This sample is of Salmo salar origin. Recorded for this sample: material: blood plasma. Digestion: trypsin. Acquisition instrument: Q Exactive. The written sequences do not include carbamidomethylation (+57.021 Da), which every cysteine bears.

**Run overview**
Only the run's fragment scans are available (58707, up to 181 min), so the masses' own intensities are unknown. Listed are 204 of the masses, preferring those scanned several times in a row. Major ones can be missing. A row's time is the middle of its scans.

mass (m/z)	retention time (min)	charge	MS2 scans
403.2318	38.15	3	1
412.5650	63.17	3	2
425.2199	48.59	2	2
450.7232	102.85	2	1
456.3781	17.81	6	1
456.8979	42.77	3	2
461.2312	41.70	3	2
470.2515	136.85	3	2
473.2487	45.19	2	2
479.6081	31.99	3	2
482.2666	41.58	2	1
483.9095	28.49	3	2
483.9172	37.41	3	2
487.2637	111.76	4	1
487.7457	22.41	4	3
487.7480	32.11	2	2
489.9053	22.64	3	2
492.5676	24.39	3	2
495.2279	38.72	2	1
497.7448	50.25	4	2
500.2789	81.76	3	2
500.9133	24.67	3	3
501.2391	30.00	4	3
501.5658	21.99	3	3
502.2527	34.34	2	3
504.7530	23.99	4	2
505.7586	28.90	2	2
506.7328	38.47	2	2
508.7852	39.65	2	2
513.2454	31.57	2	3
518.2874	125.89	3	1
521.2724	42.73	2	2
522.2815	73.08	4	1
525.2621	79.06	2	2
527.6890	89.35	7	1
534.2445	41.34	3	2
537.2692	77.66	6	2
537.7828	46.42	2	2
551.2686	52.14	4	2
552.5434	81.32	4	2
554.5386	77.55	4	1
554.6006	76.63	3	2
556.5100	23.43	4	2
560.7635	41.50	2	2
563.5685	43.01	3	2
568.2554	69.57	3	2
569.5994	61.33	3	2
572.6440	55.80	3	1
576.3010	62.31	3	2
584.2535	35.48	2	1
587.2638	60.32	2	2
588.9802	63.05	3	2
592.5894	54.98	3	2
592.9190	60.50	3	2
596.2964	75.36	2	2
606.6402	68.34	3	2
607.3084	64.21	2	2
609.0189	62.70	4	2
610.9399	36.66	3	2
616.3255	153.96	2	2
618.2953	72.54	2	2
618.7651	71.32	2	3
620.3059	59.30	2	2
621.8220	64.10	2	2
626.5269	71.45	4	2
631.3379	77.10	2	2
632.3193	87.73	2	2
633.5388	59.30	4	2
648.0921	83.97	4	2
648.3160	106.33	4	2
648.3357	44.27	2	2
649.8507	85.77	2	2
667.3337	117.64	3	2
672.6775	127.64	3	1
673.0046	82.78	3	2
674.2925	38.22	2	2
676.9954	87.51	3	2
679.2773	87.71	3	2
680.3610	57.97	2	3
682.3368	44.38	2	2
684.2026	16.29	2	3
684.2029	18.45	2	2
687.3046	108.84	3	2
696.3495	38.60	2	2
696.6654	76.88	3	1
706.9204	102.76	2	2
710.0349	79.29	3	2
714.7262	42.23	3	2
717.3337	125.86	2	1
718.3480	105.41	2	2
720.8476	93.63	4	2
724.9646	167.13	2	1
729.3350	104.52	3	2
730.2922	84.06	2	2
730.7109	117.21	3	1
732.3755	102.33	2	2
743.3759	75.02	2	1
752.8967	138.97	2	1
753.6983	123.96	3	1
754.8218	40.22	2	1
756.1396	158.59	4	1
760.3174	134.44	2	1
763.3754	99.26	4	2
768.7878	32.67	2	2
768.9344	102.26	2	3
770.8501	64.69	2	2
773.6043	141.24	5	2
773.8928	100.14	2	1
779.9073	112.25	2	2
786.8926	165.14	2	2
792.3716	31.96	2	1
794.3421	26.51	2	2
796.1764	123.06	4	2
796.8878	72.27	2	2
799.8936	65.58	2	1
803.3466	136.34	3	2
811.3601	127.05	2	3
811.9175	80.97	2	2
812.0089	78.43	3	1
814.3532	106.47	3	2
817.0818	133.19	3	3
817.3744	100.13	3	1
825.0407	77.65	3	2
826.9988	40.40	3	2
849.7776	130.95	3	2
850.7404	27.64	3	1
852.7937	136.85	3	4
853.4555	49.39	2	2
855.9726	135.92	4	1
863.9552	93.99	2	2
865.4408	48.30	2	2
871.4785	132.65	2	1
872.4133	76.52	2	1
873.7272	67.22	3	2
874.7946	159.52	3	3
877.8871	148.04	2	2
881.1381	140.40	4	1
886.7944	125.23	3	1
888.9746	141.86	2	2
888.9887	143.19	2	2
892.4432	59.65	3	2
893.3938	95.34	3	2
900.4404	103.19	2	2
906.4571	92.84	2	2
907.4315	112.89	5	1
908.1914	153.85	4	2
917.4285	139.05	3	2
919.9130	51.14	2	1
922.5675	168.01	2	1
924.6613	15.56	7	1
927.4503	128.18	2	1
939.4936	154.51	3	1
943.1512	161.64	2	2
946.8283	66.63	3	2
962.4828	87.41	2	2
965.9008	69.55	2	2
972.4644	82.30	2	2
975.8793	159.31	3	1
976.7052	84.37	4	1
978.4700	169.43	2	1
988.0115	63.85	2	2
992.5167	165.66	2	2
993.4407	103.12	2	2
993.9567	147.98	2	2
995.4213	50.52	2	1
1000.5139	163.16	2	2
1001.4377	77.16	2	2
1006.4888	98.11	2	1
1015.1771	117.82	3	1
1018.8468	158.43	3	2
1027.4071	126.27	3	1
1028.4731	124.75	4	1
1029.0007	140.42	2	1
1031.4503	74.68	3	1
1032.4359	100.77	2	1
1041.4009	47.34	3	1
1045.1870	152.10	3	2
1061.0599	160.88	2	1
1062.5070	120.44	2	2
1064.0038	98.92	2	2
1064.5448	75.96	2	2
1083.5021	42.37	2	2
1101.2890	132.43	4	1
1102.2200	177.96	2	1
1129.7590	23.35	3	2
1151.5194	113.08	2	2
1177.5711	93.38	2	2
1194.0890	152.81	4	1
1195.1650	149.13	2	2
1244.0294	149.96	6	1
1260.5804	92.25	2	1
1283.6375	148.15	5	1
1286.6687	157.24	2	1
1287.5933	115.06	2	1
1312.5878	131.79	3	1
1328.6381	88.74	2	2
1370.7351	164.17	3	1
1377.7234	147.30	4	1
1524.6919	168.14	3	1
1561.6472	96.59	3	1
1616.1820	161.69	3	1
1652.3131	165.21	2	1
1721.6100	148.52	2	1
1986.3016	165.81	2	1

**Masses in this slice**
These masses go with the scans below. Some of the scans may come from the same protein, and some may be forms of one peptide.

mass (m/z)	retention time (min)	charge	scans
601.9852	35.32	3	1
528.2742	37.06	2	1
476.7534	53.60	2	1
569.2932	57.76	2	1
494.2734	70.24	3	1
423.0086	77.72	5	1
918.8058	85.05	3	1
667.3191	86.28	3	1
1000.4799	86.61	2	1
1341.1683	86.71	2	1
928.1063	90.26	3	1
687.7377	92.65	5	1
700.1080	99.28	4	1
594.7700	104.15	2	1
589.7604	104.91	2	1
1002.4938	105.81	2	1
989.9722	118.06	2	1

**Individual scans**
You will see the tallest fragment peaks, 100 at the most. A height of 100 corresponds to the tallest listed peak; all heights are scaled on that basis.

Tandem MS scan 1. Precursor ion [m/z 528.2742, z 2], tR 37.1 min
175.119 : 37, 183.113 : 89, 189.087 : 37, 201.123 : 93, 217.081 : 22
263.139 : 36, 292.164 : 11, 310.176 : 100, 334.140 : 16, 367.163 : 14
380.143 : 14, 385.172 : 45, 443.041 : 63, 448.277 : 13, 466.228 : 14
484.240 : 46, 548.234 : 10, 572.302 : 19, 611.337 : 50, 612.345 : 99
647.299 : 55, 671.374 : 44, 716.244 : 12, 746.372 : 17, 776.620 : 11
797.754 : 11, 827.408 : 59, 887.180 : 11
Best candidate: [Delta:H(2)C(2)]-DDKVYVYK
Estimated probability: 0.80
Close rivals: another sequence or form (0.20)
From: Hemopexin (hpxa, A0A1S3PQV6), if the peptide is right
Interpreted peaks: 310.176 -> y2 +YK; 572.302 -> y4 +YV; 671.374 -> y5 +V; 385.172 -> b3 +[Delta:H(2)C(2)]-DDK; 484.240 -> b4 +V; 647.299 -> b5 +Y; 746.372 -> b6 +V; 292.164 -> y2-H2O; 367.163 -> b3-H2O; 466.228 -> b4-H2O

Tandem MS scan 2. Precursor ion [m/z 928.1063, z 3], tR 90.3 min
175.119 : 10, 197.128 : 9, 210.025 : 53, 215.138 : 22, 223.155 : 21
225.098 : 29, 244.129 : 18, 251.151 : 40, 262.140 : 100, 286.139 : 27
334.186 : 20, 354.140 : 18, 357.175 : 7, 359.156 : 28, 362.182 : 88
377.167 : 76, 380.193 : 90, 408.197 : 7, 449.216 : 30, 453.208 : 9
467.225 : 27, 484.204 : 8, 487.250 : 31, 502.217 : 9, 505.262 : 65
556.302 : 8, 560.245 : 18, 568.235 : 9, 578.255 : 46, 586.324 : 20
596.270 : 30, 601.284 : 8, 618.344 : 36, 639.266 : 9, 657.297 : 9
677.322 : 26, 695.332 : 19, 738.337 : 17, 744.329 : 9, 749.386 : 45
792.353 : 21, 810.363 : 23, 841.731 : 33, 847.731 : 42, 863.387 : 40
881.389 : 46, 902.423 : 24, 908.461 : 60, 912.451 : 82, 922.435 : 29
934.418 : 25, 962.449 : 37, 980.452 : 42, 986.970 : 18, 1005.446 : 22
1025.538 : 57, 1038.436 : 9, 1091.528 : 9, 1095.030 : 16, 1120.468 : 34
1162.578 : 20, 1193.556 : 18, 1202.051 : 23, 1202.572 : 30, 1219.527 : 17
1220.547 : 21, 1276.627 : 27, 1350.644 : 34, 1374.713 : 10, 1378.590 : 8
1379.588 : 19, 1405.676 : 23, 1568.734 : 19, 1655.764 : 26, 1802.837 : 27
Best candidate: ELHSEVDAVFSYENHLYMIKDDK
Estimated probability: 0.99
From: Hemopexin (hpxa, A0A1S3PQV6)
Interpreted peaks: 262.140 -> y2 +DK; 377.167 -> y3 +D; 505.262 -> y4 +K; 618.344 -> y5 +I; 749.386 -> y6 +M; 912.451 -> y7 +Y; 1025.538 -> y8 +L; 1162.578 -> y9 +H; 1276.627 -> y10 +N; 1405.676 -> y11 +E; 1568.734 -> y12 +Y; 1655.764 -> y13 +S; 1802.837 -> y14 +F; 986.970 -> y16^2 +AV; 1202.051 -> y20^2; 380.193 -> b3 +ELH; 467.225 -> b4 +S; 596.270 -> b5 +E; 695.332 -> b6 +V; 810.363 -> b7 +D; 881.389 -> b8 +A; 980.452 -> b9 +V; 244.129 -> y2-H2O; 359.156 -> y3-H2O; 487.250 -> y4-H2O; 1193.556 -> y20-NH3^2; 362.182 -> b3-H2O; 449.216 -> b4-H2O; 578.255 -> b5-H2O; 677.322 -> b6-H2O; 792.353 -> b7-H2O; 863.387 -> b8-H2O; 962.449 -> b9-H2O; 215.138 -> a2; 922.435 -> precursor-NH3^3; 223.155 -> int(LH-CO); 225.098 -> int(HS); 251.151 -> int(LH); 286.139 -> int(VDA); 354.140 -> int(HSE); 408.197 -> int(LYM); 453.208 -> int(HSEV)

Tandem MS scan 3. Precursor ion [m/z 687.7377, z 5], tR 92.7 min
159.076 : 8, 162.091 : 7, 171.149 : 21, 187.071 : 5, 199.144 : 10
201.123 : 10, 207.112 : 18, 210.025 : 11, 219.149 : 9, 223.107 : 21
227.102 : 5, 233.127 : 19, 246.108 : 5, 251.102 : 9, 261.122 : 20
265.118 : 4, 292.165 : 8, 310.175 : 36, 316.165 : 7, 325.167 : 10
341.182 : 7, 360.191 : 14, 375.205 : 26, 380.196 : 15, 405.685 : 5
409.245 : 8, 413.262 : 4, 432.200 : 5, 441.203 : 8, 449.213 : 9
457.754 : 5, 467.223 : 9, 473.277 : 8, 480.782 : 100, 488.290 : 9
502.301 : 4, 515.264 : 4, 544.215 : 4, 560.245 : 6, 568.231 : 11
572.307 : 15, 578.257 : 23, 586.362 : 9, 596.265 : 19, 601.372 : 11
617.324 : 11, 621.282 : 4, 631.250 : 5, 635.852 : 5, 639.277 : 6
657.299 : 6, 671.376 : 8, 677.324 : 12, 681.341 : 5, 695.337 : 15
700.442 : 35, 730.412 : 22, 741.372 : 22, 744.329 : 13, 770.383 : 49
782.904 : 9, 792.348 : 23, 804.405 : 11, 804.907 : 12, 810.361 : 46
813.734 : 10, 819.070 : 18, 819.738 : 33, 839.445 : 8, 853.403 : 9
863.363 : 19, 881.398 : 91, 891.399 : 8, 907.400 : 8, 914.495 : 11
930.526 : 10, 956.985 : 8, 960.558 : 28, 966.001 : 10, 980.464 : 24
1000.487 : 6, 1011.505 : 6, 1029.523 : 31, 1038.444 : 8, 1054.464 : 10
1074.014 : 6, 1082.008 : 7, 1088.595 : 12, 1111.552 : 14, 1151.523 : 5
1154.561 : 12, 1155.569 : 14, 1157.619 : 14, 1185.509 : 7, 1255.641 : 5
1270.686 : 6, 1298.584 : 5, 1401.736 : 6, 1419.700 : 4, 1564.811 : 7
Against scan 2, this peptide measures about 652.36 Da heavier. Recurring here: that scan's b3, b4, b5, b6, b7, b8 and b9. Shifted by that mass: that scan's y2 to 914.495 (y7 here), y3 to 1029.523 (y8 here), y4 to 1157.619 (y9 here), y5 to 1270.686 (y10 here), y6 to 1401.736 (y11 here).
Best candidate: ELHSEVDAVFSYENHLYMIKDDKVYVYK
Estimated probability: 0.99
From: Hemopexin (hpxa, A0A1S3PQV6)
Interpreted peaks: 310.175 -> y2 +YK; 409.245 -> y3 +V; 572.307 -> y4 +Y; 671.376 -> y5 +V; 914.495 -> y7 +DK; 457.754 -> y7^2; 1029.523 -> y8 +D; 515.264 -> y8^2; 1157.619 -> y9 +K; 1270.686 -> y10 +I; 635.852 -> y10^2; 1401.736 -> y11 +M; 1564.811 -> y12 +Y; 782.904 -> y12^2; 839.445 -> y13^2 +L; 1154.561 -> y18^2; 819.070 -> y19^3 +F; 380.196 -> b3 +ELH; 467.223 -> b4 +S; 596.265 -> b5 +E; 695.337 -> b6 +V; 810.361 -> b7 +D; 405.685 -> b7^2; 881.398 -> b8 +A; 441.203 -> b8^2; 980.464 -> b9 +V; 292.165 -> y2-H2O; 1011.505 -> y8-H2O; 449.213 -> b4-H2O; 578.257 -> b5-H2O; 677.324 -> b6-H2O; 792.348 -> b7-H2O; 432.200 -> b8-H2O^2; 853.403 -> a8; 544.215 -> int(YENH)

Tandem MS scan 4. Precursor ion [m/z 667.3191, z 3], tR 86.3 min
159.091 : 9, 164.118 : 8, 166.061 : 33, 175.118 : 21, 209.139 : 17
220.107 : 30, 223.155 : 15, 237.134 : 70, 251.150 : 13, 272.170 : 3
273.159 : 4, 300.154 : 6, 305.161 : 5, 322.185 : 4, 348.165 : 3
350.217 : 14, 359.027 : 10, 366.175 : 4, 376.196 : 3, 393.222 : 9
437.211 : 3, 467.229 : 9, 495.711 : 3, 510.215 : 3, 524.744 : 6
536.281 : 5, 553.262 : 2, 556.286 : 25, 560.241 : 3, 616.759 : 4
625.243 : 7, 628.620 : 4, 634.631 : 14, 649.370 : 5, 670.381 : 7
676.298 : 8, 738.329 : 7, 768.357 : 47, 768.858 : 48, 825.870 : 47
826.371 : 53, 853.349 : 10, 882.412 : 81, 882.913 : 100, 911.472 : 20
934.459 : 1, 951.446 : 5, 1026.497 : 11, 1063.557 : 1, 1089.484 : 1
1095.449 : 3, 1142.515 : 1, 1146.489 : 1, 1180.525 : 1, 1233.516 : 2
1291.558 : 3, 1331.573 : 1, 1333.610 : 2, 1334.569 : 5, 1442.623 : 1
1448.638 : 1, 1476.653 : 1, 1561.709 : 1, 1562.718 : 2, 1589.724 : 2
Best candidate: VHLDAITSDDAGNIYAFR + a sodium ion in place of a proton (+21.982 Da) (site open)
Estimated probability: 0.90
From: Hemopexin (hpxa, A0A1S3PQV6)
Interpreted peaks: 175.118 -> y1 +R; 322.185 -> y2 +F; 393.222 -> y3 +A; 556.286 -> y4 +Y; 911.472 -> y8; 1026.497 -> y9 +D; 676.298 -> y12^2 +TSD[Cation:Na]; 768.357 -> y14^2 +AI; 825.870 -> y15^2 +D; 882.412 -> y16^2 +L; 237.134 -> b2 +VH; 350.217 -> b3 +L; 536.281 -> b5 +DA; 649.370 -> b6 +I; 1089.484 -> b10; 1331.573 -> b13 +AGN; 305.161 -> y2-NH3; 376.196 -> y3-NH3; 1146.489 -> y10-NH3; 1233.516 -> y11-NH3; 1334.569 -> y12-NH3; 1142.515 -> b11-H2O; 1589.724 -> b15-H2O; 209.139 -> a2; 223.155 -> int(HL-CO); 251.150 -> int(HL); 300.154 -> int(LDA); 366.175 -> int(HLD); 437.211 -> int(HLDA); 768.858 -> y14^2 13C; 826.371 -> y15^2 13C; 882.913 -> y16^2 13C

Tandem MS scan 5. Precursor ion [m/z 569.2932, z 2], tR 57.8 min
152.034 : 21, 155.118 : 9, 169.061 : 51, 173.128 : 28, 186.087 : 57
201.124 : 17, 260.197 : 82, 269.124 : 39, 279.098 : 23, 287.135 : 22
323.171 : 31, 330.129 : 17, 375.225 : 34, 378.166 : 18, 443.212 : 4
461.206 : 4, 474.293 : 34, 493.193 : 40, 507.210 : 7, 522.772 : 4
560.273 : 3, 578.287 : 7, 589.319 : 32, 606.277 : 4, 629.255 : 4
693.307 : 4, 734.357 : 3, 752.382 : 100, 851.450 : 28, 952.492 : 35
Best candidate: GQTVYDVDLK
Estimated probability: 0.99
From: Hemopexin (hpxa, A0A1S3PQV6)
Interpreted peaks: 260.197 -> y2 +LK; 375.225 -> y3 +D; 474.293 -> y4 +V; 589.319 -> y5 +D; 752.382 -> y6 +Y; 851.450 -> y7 +V; 952.492 -> y8 +T; 186.087 -> b2 +GQ; 287.135 -> b3 +T; 169.061 -> b2-NH3; 269.124 -> b3-H2O; 173.128 -> int(TV-CO); 201.124 -> int(TV); 279.098 -> int(YD); 330.129 -> int(DVD); 378.166 -> int(VYD); 443.212 -> int(DVDL); 493.193 -> int(YDVD)

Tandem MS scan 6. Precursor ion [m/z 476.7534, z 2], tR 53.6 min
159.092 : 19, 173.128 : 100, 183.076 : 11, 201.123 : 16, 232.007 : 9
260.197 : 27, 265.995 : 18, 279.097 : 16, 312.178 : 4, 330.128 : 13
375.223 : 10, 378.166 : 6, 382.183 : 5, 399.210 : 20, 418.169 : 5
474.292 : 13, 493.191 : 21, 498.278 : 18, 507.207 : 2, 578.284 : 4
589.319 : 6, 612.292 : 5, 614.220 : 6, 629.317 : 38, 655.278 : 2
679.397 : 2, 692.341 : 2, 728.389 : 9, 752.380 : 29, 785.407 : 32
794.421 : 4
Relative to scan 5, the neutral mass is about 185.08 Da lighter. Recurring here: that scan's y2, y3, y4, y5 and y6.
Best candidate: TVYDVDLK
Estimated probability: 0.99
From: Hemopexin (hpxa, A0A1S3PQV6)
Interpreted peaks: 260.197 -> y2 +LK; 375.223 -> y3 +D; 474.292 -> y4 +V; 589.319 -> y5 +D; 752.380 -> y6 +Y; 201.123 -> b2 +TV; 578.284 -> b5 +YDV; 173.128 -> a2; 279.097 -> int(YD); 330.128 -> int(DVD); 378.166 -> int(VYD); 493.191 -> int(YDVD)

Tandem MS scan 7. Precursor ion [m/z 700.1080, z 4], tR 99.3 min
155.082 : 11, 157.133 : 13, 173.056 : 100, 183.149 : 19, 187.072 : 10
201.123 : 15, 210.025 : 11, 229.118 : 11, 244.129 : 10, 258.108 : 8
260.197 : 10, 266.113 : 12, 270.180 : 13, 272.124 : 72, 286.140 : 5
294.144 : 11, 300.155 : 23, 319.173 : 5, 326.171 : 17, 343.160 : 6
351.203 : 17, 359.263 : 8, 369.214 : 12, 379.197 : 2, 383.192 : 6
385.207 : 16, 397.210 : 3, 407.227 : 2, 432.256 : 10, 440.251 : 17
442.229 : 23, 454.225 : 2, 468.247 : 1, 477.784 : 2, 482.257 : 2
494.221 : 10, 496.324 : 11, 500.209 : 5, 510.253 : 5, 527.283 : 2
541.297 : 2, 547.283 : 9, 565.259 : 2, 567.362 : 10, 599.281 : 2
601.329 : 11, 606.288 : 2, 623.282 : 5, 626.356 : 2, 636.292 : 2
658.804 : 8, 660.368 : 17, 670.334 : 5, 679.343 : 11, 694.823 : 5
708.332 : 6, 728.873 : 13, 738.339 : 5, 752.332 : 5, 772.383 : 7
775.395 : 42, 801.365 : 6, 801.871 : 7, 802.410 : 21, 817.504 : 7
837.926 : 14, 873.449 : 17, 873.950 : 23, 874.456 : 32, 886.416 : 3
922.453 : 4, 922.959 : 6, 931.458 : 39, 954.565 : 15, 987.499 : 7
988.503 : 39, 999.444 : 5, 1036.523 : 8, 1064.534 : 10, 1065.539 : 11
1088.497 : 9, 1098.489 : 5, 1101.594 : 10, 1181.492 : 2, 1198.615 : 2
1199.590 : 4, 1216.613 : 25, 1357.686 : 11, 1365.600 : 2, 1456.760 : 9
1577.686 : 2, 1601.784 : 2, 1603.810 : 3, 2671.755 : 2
Best candidate: [Carbamyl]-EVLGVEGPIDAAFVCQDHHIAHVIK
Estimated probability: 0.90
From: Hemopexin (hpxa, A0A1S3PQV6)
Interpreted peaks: 260.197 -> y2 +IK; 359.263 -> y3 +V; 496.324 -> y4 +H; 567.362 -> y5 +A; 817.504 -> y7 +HI; 954.565 -> y8 +H; 477.784 -> y8^2; 1357.686 -> y11 +CQD; 679.343 -> y11^2; 1456.760 -> y12 +V; 728.873 -> y12^2; 1603.810 -> y13 +F; 802.410 -> y13^2; 837.926 -> y14^2 +A; 873.449 -> y15^2 +A; 987.499 -> y17^2 +ID; 1064.534 -> y19^2 +GP; 173.056 -> b1 +[Carbamyl]-E; 272.124 -> b2 +V; 385.207 -> b3 +L; 442.229 -> b4 +G; 541.297 -> b5 +V; 670.334 -> b6 +E; 922.453 -> y16-NH3^2; 244.129 -> a2; 258.108 -> int(DAA); 270.180 -> int(VLG); 286.140 -> int(GVE); 300.155 -> int(IDA); 326.171 -> int(PID); 343.160 -> int(GVEG); 383.192 -> int(VEGP); 397.210 -> int(EGPI); 468.247 -> int(PIDAA); 873.950 -> y15^2 13C; 874.456 -> y15^2 13C2; 922.959 -> y16-NH3^2 13C

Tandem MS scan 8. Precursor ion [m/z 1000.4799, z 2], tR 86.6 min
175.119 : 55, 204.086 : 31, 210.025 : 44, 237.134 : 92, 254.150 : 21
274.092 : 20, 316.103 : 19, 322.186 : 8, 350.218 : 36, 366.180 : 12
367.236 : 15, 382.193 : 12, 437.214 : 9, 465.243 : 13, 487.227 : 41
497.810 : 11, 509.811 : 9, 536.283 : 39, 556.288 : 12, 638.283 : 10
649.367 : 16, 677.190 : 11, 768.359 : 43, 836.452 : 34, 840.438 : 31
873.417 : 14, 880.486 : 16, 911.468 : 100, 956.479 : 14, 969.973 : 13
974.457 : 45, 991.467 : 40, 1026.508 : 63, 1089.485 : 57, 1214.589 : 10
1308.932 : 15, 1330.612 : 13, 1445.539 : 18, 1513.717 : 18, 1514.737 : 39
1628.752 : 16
The same neutral mass as scan 4, in a different charge state and at about the same time. Recurring here: scan 4's b6, b10, y1, y2, y4, y8, y9 and y14^2.
Best candidate: VHLDAITSDDAGNIYAFR and a sodium ion in place of a proton (+21.982 Da), position not fixed by the fragments
Estimated probability: 0.90
From: Hemopexin (hpxa, A0A1S3PQV6)
Interpreted peaks: 175.119 -> y1 +R; 322.186 -> y2 +F; 556.288 -> y4 +YA; 840.438 -> y7 +GNI; 911.468 -> y8 +A; 1026.508 -> y9 +D; 768.359 -> y14^2; 237.134 -> b2 +VH; 350.218 -> b3 +L; 465.243 -> b4 +D; 536.283 -> b5 +A; 649.367 -> b6 +I; 974.457 -> b9 +TSD[Cation:Na]; 1089.485 -> b10 +D; 873.417 -> y16-H2O^2; 991.467 -> precursor-H2O^2; 366.180 -> int(HLD); 437.214 -> int(HLDA)

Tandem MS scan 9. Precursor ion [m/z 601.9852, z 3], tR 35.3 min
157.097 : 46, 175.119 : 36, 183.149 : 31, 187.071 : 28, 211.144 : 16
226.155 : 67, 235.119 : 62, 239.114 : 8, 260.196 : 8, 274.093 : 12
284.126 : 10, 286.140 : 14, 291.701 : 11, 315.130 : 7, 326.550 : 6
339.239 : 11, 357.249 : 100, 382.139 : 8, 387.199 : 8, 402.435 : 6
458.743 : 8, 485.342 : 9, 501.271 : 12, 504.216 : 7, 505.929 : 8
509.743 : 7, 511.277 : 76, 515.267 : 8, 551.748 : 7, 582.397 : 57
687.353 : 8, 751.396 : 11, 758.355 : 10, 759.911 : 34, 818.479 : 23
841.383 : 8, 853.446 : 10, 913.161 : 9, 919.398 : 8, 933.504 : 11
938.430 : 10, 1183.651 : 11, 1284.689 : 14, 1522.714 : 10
Best candidate: not identified

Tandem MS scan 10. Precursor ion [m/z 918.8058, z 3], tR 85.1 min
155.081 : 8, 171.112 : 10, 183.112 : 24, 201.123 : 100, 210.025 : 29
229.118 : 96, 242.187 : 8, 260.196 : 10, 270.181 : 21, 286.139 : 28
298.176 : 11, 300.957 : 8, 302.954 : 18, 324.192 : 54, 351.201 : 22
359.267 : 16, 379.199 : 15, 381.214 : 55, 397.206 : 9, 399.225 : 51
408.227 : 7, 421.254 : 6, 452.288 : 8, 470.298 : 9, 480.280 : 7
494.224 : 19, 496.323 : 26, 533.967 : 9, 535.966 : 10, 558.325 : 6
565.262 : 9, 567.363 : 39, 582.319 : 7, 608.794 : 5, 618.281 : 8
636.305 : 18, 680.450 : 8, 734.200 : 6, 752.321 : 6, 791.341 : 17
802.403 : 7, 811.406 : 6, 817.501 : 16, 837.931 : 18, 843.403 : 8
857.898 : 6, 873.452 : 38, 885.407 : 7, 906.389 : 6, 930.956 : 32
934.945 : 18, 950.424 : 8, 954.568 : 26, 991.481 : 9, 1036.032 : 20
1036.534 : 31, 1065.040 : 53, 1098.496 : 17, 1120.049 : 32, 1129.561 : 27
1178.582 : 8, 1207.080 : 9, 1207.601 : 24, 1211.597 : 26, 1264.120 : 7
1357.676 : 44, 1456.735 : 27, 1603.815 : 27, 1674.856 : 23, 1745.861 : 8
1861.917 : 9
Against scan 7, the neutral mass is about 43.01 Da lighter. Recurring here: scan 7's y7, y8, y11, y12, y13, y13^2, y14^2 and y15^2. Moved by the same mass: that scan's b2 to 229.118, b4 to 399.225.
Best candidate: EVLGVEGPIDAAFVCQDHHIAHVIK
Estimated probability: 0.99
From: Hemopexin (hpxa, A0A1S3PQV6)
Interpreted peaks: 260.196 -> y2 +IK; 359.267 -> y3 +V; 496.323 -> y4 +H; 567.363 -> y5 +A; 680.450 -> y6 +I; 817.501 -> y7 +H; 954.568 -> y8 +H; 1357.676 -> y11 +CQD; 1456.735 -> y12 +V; 1603.815 -> y13 +F; 802.403 -> y13^2; 1674.856 -> y14 +A; 837.931 -> y14^2; 1745.861 -> y15 +A; 873.452 -> y15^2; 930.956 -> y16^2 +D; 1036.032 -> y18^2 +PI; 1178.582 -> y21^2 +VEG; 229.118 -> b2 +EV; 399.225 -> b4 +LG; 242.187 -> y2-H2O; 1120.049 -> y20-H2O^2; 324.192 -> b3-H2O; 381.214 -> b4-H2O; 480.280 -> b5-H2O; 201.123 -> a2; 155.081 -> int(GP); 171.112 -> int(LG); 270.181 -> int(VLG); 286.139 -> int(GVE); 397.206 -> int(EGPI); 421.254 -> int(IAHV); 1036.534 -> y18^2 13C

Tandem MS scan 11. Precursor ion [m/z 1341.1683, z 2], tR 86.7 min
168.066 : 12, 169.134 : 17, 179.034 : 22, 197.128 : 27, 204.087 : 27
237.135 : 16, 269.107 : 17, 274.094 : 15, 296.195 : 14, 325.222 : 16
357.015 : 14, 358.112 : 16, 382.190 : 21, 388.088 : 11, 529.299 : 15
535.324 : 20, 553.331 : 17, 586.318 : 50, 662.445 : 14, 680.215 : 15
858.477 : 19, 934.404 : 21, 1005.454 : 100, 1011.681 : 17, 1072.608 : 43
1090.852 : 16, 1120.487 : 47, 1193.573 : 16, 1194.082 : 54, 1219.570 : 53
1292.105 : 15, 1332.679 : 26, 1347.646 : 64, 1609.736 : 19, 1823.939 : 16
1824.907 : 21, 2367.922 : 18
Best candidate: VPVKEGTFTLFDKVDAGMCGPEGVK
Estimated probability: 0.90
From: Hemopexin (hpxa, A0A1S3PQV6)
Interpreted peaks: 529.299 -> y5; 586.318 -> y6 +G; 934.404 -> y9 +GMC; 1005.454 -> y10 +A; 1120.487 -> y11 +D; 1347.646 -> y13 +KV; 1609.736 -> y15 +FD; 1193.573 -> y22^2; 197.128 -> b2 +VP; 296.195 -> b3 +V; 553.331 -> b5 +KE; 858.477 -> b8 +GTF; 1072.608 -> b10 +TL; 535.324 -> b5-H2O; 169.134 -> a2; 1332.679 -> precursor-NH3^2; 325.222 -> int(PVK)

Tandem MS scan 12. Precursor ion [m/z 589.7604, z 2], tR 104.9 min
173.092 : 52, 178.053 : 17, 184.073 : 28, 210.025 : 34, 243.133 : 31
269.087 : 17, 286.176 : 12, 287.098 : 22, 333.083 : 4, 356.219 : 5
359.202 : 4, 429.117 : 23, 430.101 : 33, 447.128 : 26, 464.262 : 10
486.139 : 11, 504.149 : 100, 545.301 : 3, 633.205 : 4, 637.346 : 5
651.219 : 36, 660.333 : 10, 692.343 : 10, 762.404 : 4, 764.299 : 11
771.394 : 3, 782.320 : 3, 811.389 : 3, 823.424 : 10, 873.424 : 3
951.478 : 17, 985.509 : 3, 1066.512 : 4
Best candidate: TALELFGCDH[Oxidation]
Estimated probability: 0.70
Close rivals: another sequence or form (0.30)
From: Hemopexin (hpxa, A0A1S3PQV6), if the peptide is right
Interpreted peaks: 287.098 -> y2 +DH[Oxidation]; 447.128 -> y3 +C; 504.149 -> y4 +G; 651.219 -> y5 +F; 764.299 -> y6 +L; 173.092 -> b2 +TA; 286.176 -> b3 +L; 269.087 -> y2-H2O; 429.117 -> y3-H2O; 486.139 -> y4-H2O; 633.205 -> y5-H2O; 243.133 -> int(LE); 333.083 -> int(GCD); 356.219 -> int(LEL)

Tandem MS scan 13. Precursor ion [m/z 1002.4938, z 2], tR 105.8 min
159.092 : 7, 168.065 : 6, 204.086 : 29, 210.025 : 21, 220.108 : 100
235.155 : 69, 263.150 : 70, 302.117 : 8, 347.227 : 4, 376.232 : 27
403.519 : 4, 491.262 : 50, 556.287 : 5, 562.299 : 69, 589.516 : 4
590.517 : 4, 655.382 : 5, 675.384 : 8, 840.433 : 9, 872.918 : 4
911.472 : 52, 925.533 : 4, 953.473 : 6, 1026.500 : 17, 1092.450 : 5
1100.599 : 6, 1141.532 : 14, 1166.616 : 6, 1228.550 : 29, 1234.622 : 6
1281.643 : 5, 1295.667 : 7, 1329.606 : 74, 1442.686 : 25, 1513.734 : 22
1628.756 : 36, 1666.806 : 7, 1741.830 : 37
Relative to scan 8, this peptide measures about 4.03 Da heavier. Recurring here: scan 8's y4, y7, y8 and y9.
Best candidate: [Delta:H(2)C(2)]-VHLDAITSDDAGNIYAFR
Estimated probability: 0.90
From: Hemopexin (hpxa, A0A1S3PQV6)
Interpreted peaks: 556.287 -> y4; 840.433 -> y7 +GNI; 911.472 -> y8 +A; 1026.500 -> y9 +D; 1141.532 -> y10 +D; 1228.550 -> y11 +S; 1329.606 -> y12 +T; 1442.686 -> y13 +I; 1513.734 -> y14 +A; 1628.756 -> y15 +D; 1741.830 -> y16 +L; 263.150 -> b2 +[Delta:H(2)C(2)]-VH; 376.232 -> b3 +L; 491.262 -> b4 +D; 562.299 -> b5 +A; 675.384 -> b6 +I; 235.155 -> a2

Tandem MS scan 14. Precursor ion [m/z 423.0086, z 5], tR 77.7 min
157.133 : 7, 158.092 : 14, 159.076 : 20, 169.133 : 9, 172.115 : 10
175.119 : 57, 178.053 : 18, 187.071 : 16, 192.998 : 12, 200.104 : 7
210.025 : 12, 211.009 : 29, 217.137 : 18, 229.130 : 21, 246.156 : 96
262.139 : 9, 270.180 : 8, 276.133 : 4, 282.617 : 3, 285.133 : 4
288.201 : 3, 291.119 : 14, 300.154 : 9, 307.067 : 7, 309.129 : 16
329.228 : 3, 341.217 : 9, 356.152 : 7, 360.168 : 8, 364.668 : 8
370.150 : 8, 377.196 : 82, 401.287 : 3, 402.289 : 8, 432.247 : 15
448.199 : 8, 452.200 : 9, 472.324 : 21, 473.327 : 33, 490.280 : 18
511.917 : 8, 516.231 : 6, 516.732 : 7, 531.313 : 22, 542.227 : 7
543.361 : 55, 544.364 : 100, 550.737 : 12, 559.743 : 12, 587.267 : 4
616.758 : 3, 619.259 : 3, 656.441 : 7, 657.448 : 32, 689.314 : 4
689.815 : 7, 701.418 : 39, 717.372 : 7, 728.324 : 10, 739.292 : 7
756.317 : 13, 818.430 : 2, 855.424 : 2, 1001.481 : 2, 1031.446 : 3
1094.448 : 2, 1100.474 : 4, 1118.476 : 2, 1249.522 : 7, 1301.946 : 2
Best candidate: GNHYFHFQSMKIMLMAR
Estimated probability: 0.99
From: Hemopexin (hpxa, A0A1S3PQV6)
Interpreted peaks: 175.119 -> y1 +R; 246.156 -> y2 +A; 377.196 -> y3 +M; 490.280 -> y4 +L; 309.129 -> b3 +GNH; 619.259 -> b5 +YF; 756.317 -> b6 +H; 452.200 -> b7^2 +F; 1031.446 -> b8 +Q; 516.231 -> b8^2; 1118.476 -> b9 +S; 559.743 -> b9^2; 1249.522 -> b10 +M; 689.314 -> b11^2 +K; 158.092 -> y1-NH3; 229.130 -> y2-NH3; 360.168 -> y3-NH3; 717.372 -> y6-NH3; 291.119 -> b3-H2O; 739.292 -> b6-NH3; 370.150 -> b6-NH3^2; 1100.474 -> b9-H2O; 550.737 -> b9-H2O^2; 616.758 -> b10-NH3^2; 728.324 -> a6; 276.133 -> int(FQ); 285.133 -> int(FH); 448.199 -> int(HYF); 516.732 -> b8^2 13C

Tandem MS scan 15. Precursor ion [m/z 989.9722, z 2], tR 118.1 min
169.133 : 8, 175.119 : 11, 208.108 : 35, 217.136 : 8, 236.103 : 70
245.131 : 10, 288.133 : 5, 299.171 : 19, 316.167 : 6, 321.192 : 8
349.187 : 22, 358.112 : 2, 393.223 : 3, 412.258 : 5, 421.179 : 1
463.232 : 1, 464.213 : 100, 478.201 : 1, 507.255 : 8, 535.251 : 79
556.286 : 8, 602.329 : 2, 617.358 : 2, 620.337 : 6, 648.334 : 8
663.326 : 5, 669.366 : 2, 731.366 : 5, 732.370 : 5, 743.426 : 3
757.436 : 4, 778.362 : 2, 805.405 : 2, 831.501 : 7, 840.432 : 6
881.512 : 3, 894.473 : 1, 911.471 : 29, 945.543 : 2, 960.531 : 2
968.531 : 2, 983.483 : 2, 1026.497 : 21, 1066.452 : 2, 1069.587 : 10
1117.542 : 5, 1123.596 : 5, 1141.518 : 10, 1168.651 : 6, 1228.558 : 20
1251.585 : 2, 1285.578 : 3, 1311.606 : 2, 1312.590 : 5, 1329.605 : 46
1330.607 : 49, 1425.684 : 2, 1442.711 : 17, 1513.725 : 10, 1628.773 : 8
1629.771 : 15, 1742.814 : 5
Best candidate: no confident match

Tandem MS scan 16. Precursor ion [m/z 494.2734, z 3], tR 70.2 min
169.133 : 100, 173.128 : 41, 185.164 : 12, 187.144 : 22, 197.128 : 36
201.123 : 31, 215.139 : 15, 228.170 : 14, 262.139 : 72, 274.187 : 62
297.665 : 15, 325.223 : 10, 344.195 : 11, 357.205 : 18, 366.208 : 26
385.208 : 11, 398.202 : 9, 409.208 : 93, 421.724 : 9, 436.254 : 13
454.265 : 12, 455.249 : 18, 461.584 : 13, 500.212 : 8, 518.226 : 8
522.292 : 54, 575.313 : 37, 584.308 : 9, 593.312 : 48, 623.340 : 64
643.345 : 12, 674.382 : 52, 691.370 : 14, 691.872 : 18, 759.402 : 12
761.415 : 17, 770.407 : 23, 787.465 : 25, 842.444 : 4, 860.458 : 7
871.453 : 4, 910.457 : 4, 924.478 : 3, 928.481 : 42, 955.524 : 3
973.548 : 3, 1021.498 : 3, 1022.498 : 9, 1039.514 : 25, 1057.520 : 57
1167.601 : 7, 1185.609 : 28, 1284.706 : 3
Compared with scan 11, this peptide measures about 1200.52 Da lighter. Recurring here: scan 11's b2. Shifted by that mass, divided by the ion's charge: that scan's y15 to 409.208 (y3 here), y22^2 to 593.312 (y10^2 here).
Best candidate: VPVKEGTFTLFDK
Estimated probability: 0.99
From: Hemopexin (hpxa, A0A1S3PQV6)
Interpreted peaks: 262.139 -> y2 +DK; 409.208 -> y3 +F; 522.292 -> y4 +L; 623.340 -> y5 +T; 770.407 -> y6 +F; 871.453 -> y7 +T; 928.481 -> y8 +G; 1057.520 -> y9 +E; 1185.609 -> y10 +K; 593.312 -> y10^2; 691.370 -> y12^2 +PV; 197.128 -> b2 +VP; 1039.514 -> y9-H2O; 1167.601 -> y10-H2O; 584.308 -> y10-H2O^2; 169.133 -> a2; 187.144 -> int(TL-CO); 215.139 -> int(TL); 228.170 -> int(VK); 325.223 -> int(PVK); 454.265 -> int(PVKE); 691.872 -> y12^2 13C

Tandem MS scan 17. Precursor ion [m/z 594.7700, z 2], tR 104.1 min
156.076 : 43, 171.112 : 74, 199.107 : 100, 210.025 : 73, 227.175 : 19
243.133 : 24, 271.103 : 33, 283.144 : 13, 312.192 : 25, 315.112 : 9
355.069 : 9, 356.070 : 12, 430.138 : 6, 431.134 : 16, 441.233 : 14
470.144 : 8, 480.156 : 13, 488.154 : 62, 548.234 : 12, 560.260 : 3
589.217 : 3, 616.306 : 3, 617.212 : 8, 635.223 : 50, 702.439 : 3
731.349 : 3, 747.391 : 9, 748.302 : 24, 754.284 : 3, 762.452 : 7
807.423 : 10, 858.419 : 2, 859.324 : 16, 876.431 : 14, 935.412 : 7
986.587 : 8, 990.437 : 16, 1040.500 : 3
Best candidate: [Delta:H(2)C(2)]-TALELFGCDH
Estimated probability: 0.90
From: Hemopexin (hpxa, A0A1S3PQV6)
Interpreted peaks: 156.076 -> y1 +H; 271.103 -> y2 +D; 431.134 -> y3 +C; 488.154 -> y4 +G; 635.223 -> y5 +F; 748.302 -> y6 +L; 990.437 -> y8 +LE; 199.107 -> b2 +[Delta:H(2)C(2)]-TA; 312.192 -> b3 +L; 441.233 -> b4 +E; 470.144 -> y4-H2O; 617.212 -> y5-H2O; 171.112 -> a2; 243.133 -> int(LE); 480.156 -> int(FGCD)

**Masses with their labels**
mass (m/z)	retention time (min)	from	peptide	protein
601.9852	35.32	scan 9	unknown	-
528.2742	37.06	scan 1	[Delta:H(2)C(2)]-DDKVYVYK (uncertain)	hpxa, if the peptide is right
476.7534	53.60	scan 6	TVYDVDLK	hpxa
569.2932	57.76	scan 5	GQTVYDVDLK	hpxa
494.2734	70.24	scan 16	VPVKEGTFTLFDK	hpxa
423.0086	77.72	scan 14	GNHYFHFQSMKIMLMAR	hpxa
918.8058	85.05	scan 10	EVLGVEGPIDAAFVCQDHHIAHVIK	hpxa
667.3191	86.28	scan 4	VHLDAITSDDAGNIYAFR with a sodium ion in place of a proton (+21.982 Da); the site is not settled	hpxa
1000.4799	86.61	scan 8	VHLDAITSDDAGNIYAFR with a sodium ion in place of a proton (+21.982 Da) (unlocalised)	hpxa
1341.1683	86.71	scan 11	VPVKEGTFTLFDKVDAGMCGPEGVK	hpxa
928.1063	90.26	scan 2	ELHSEVDAVFSYENHLYMIKDDK	hpxa
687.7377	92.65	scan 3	ELHSEVDAVFSYENHLYMIKDDKVYVYK	hpxa
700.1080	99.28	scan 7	[Carbamyl]-EVLGVEGPIDAAFVCQDHHIAHVIK	hpxa
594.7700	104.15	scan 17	[Delta:H(2)C(2)]-TALELFGCDH	hpxa
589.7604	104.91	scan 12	TALELFGCDH[Oxidation] (uncertain)	hpxa, if the peptide is right
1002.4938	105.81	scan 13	[Delta:H(2)C(2)]-VHLDAITSDDAGNIYAFR	hpxa
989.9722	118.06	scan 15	unknown	-

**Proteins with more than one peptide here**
- Scans 2, 3, 4, 5, 6, 7, 8, 10, 11, 13, 14, 16 and 17: 10 peptides of Hemopexin (hpxa, A0A1S3PQV6). These scans cover residues 262-279, 304-331, 348-382, 387-411, 415-431 and 439-448 of its 448 residues. Scans 1 and 12 may belong here too.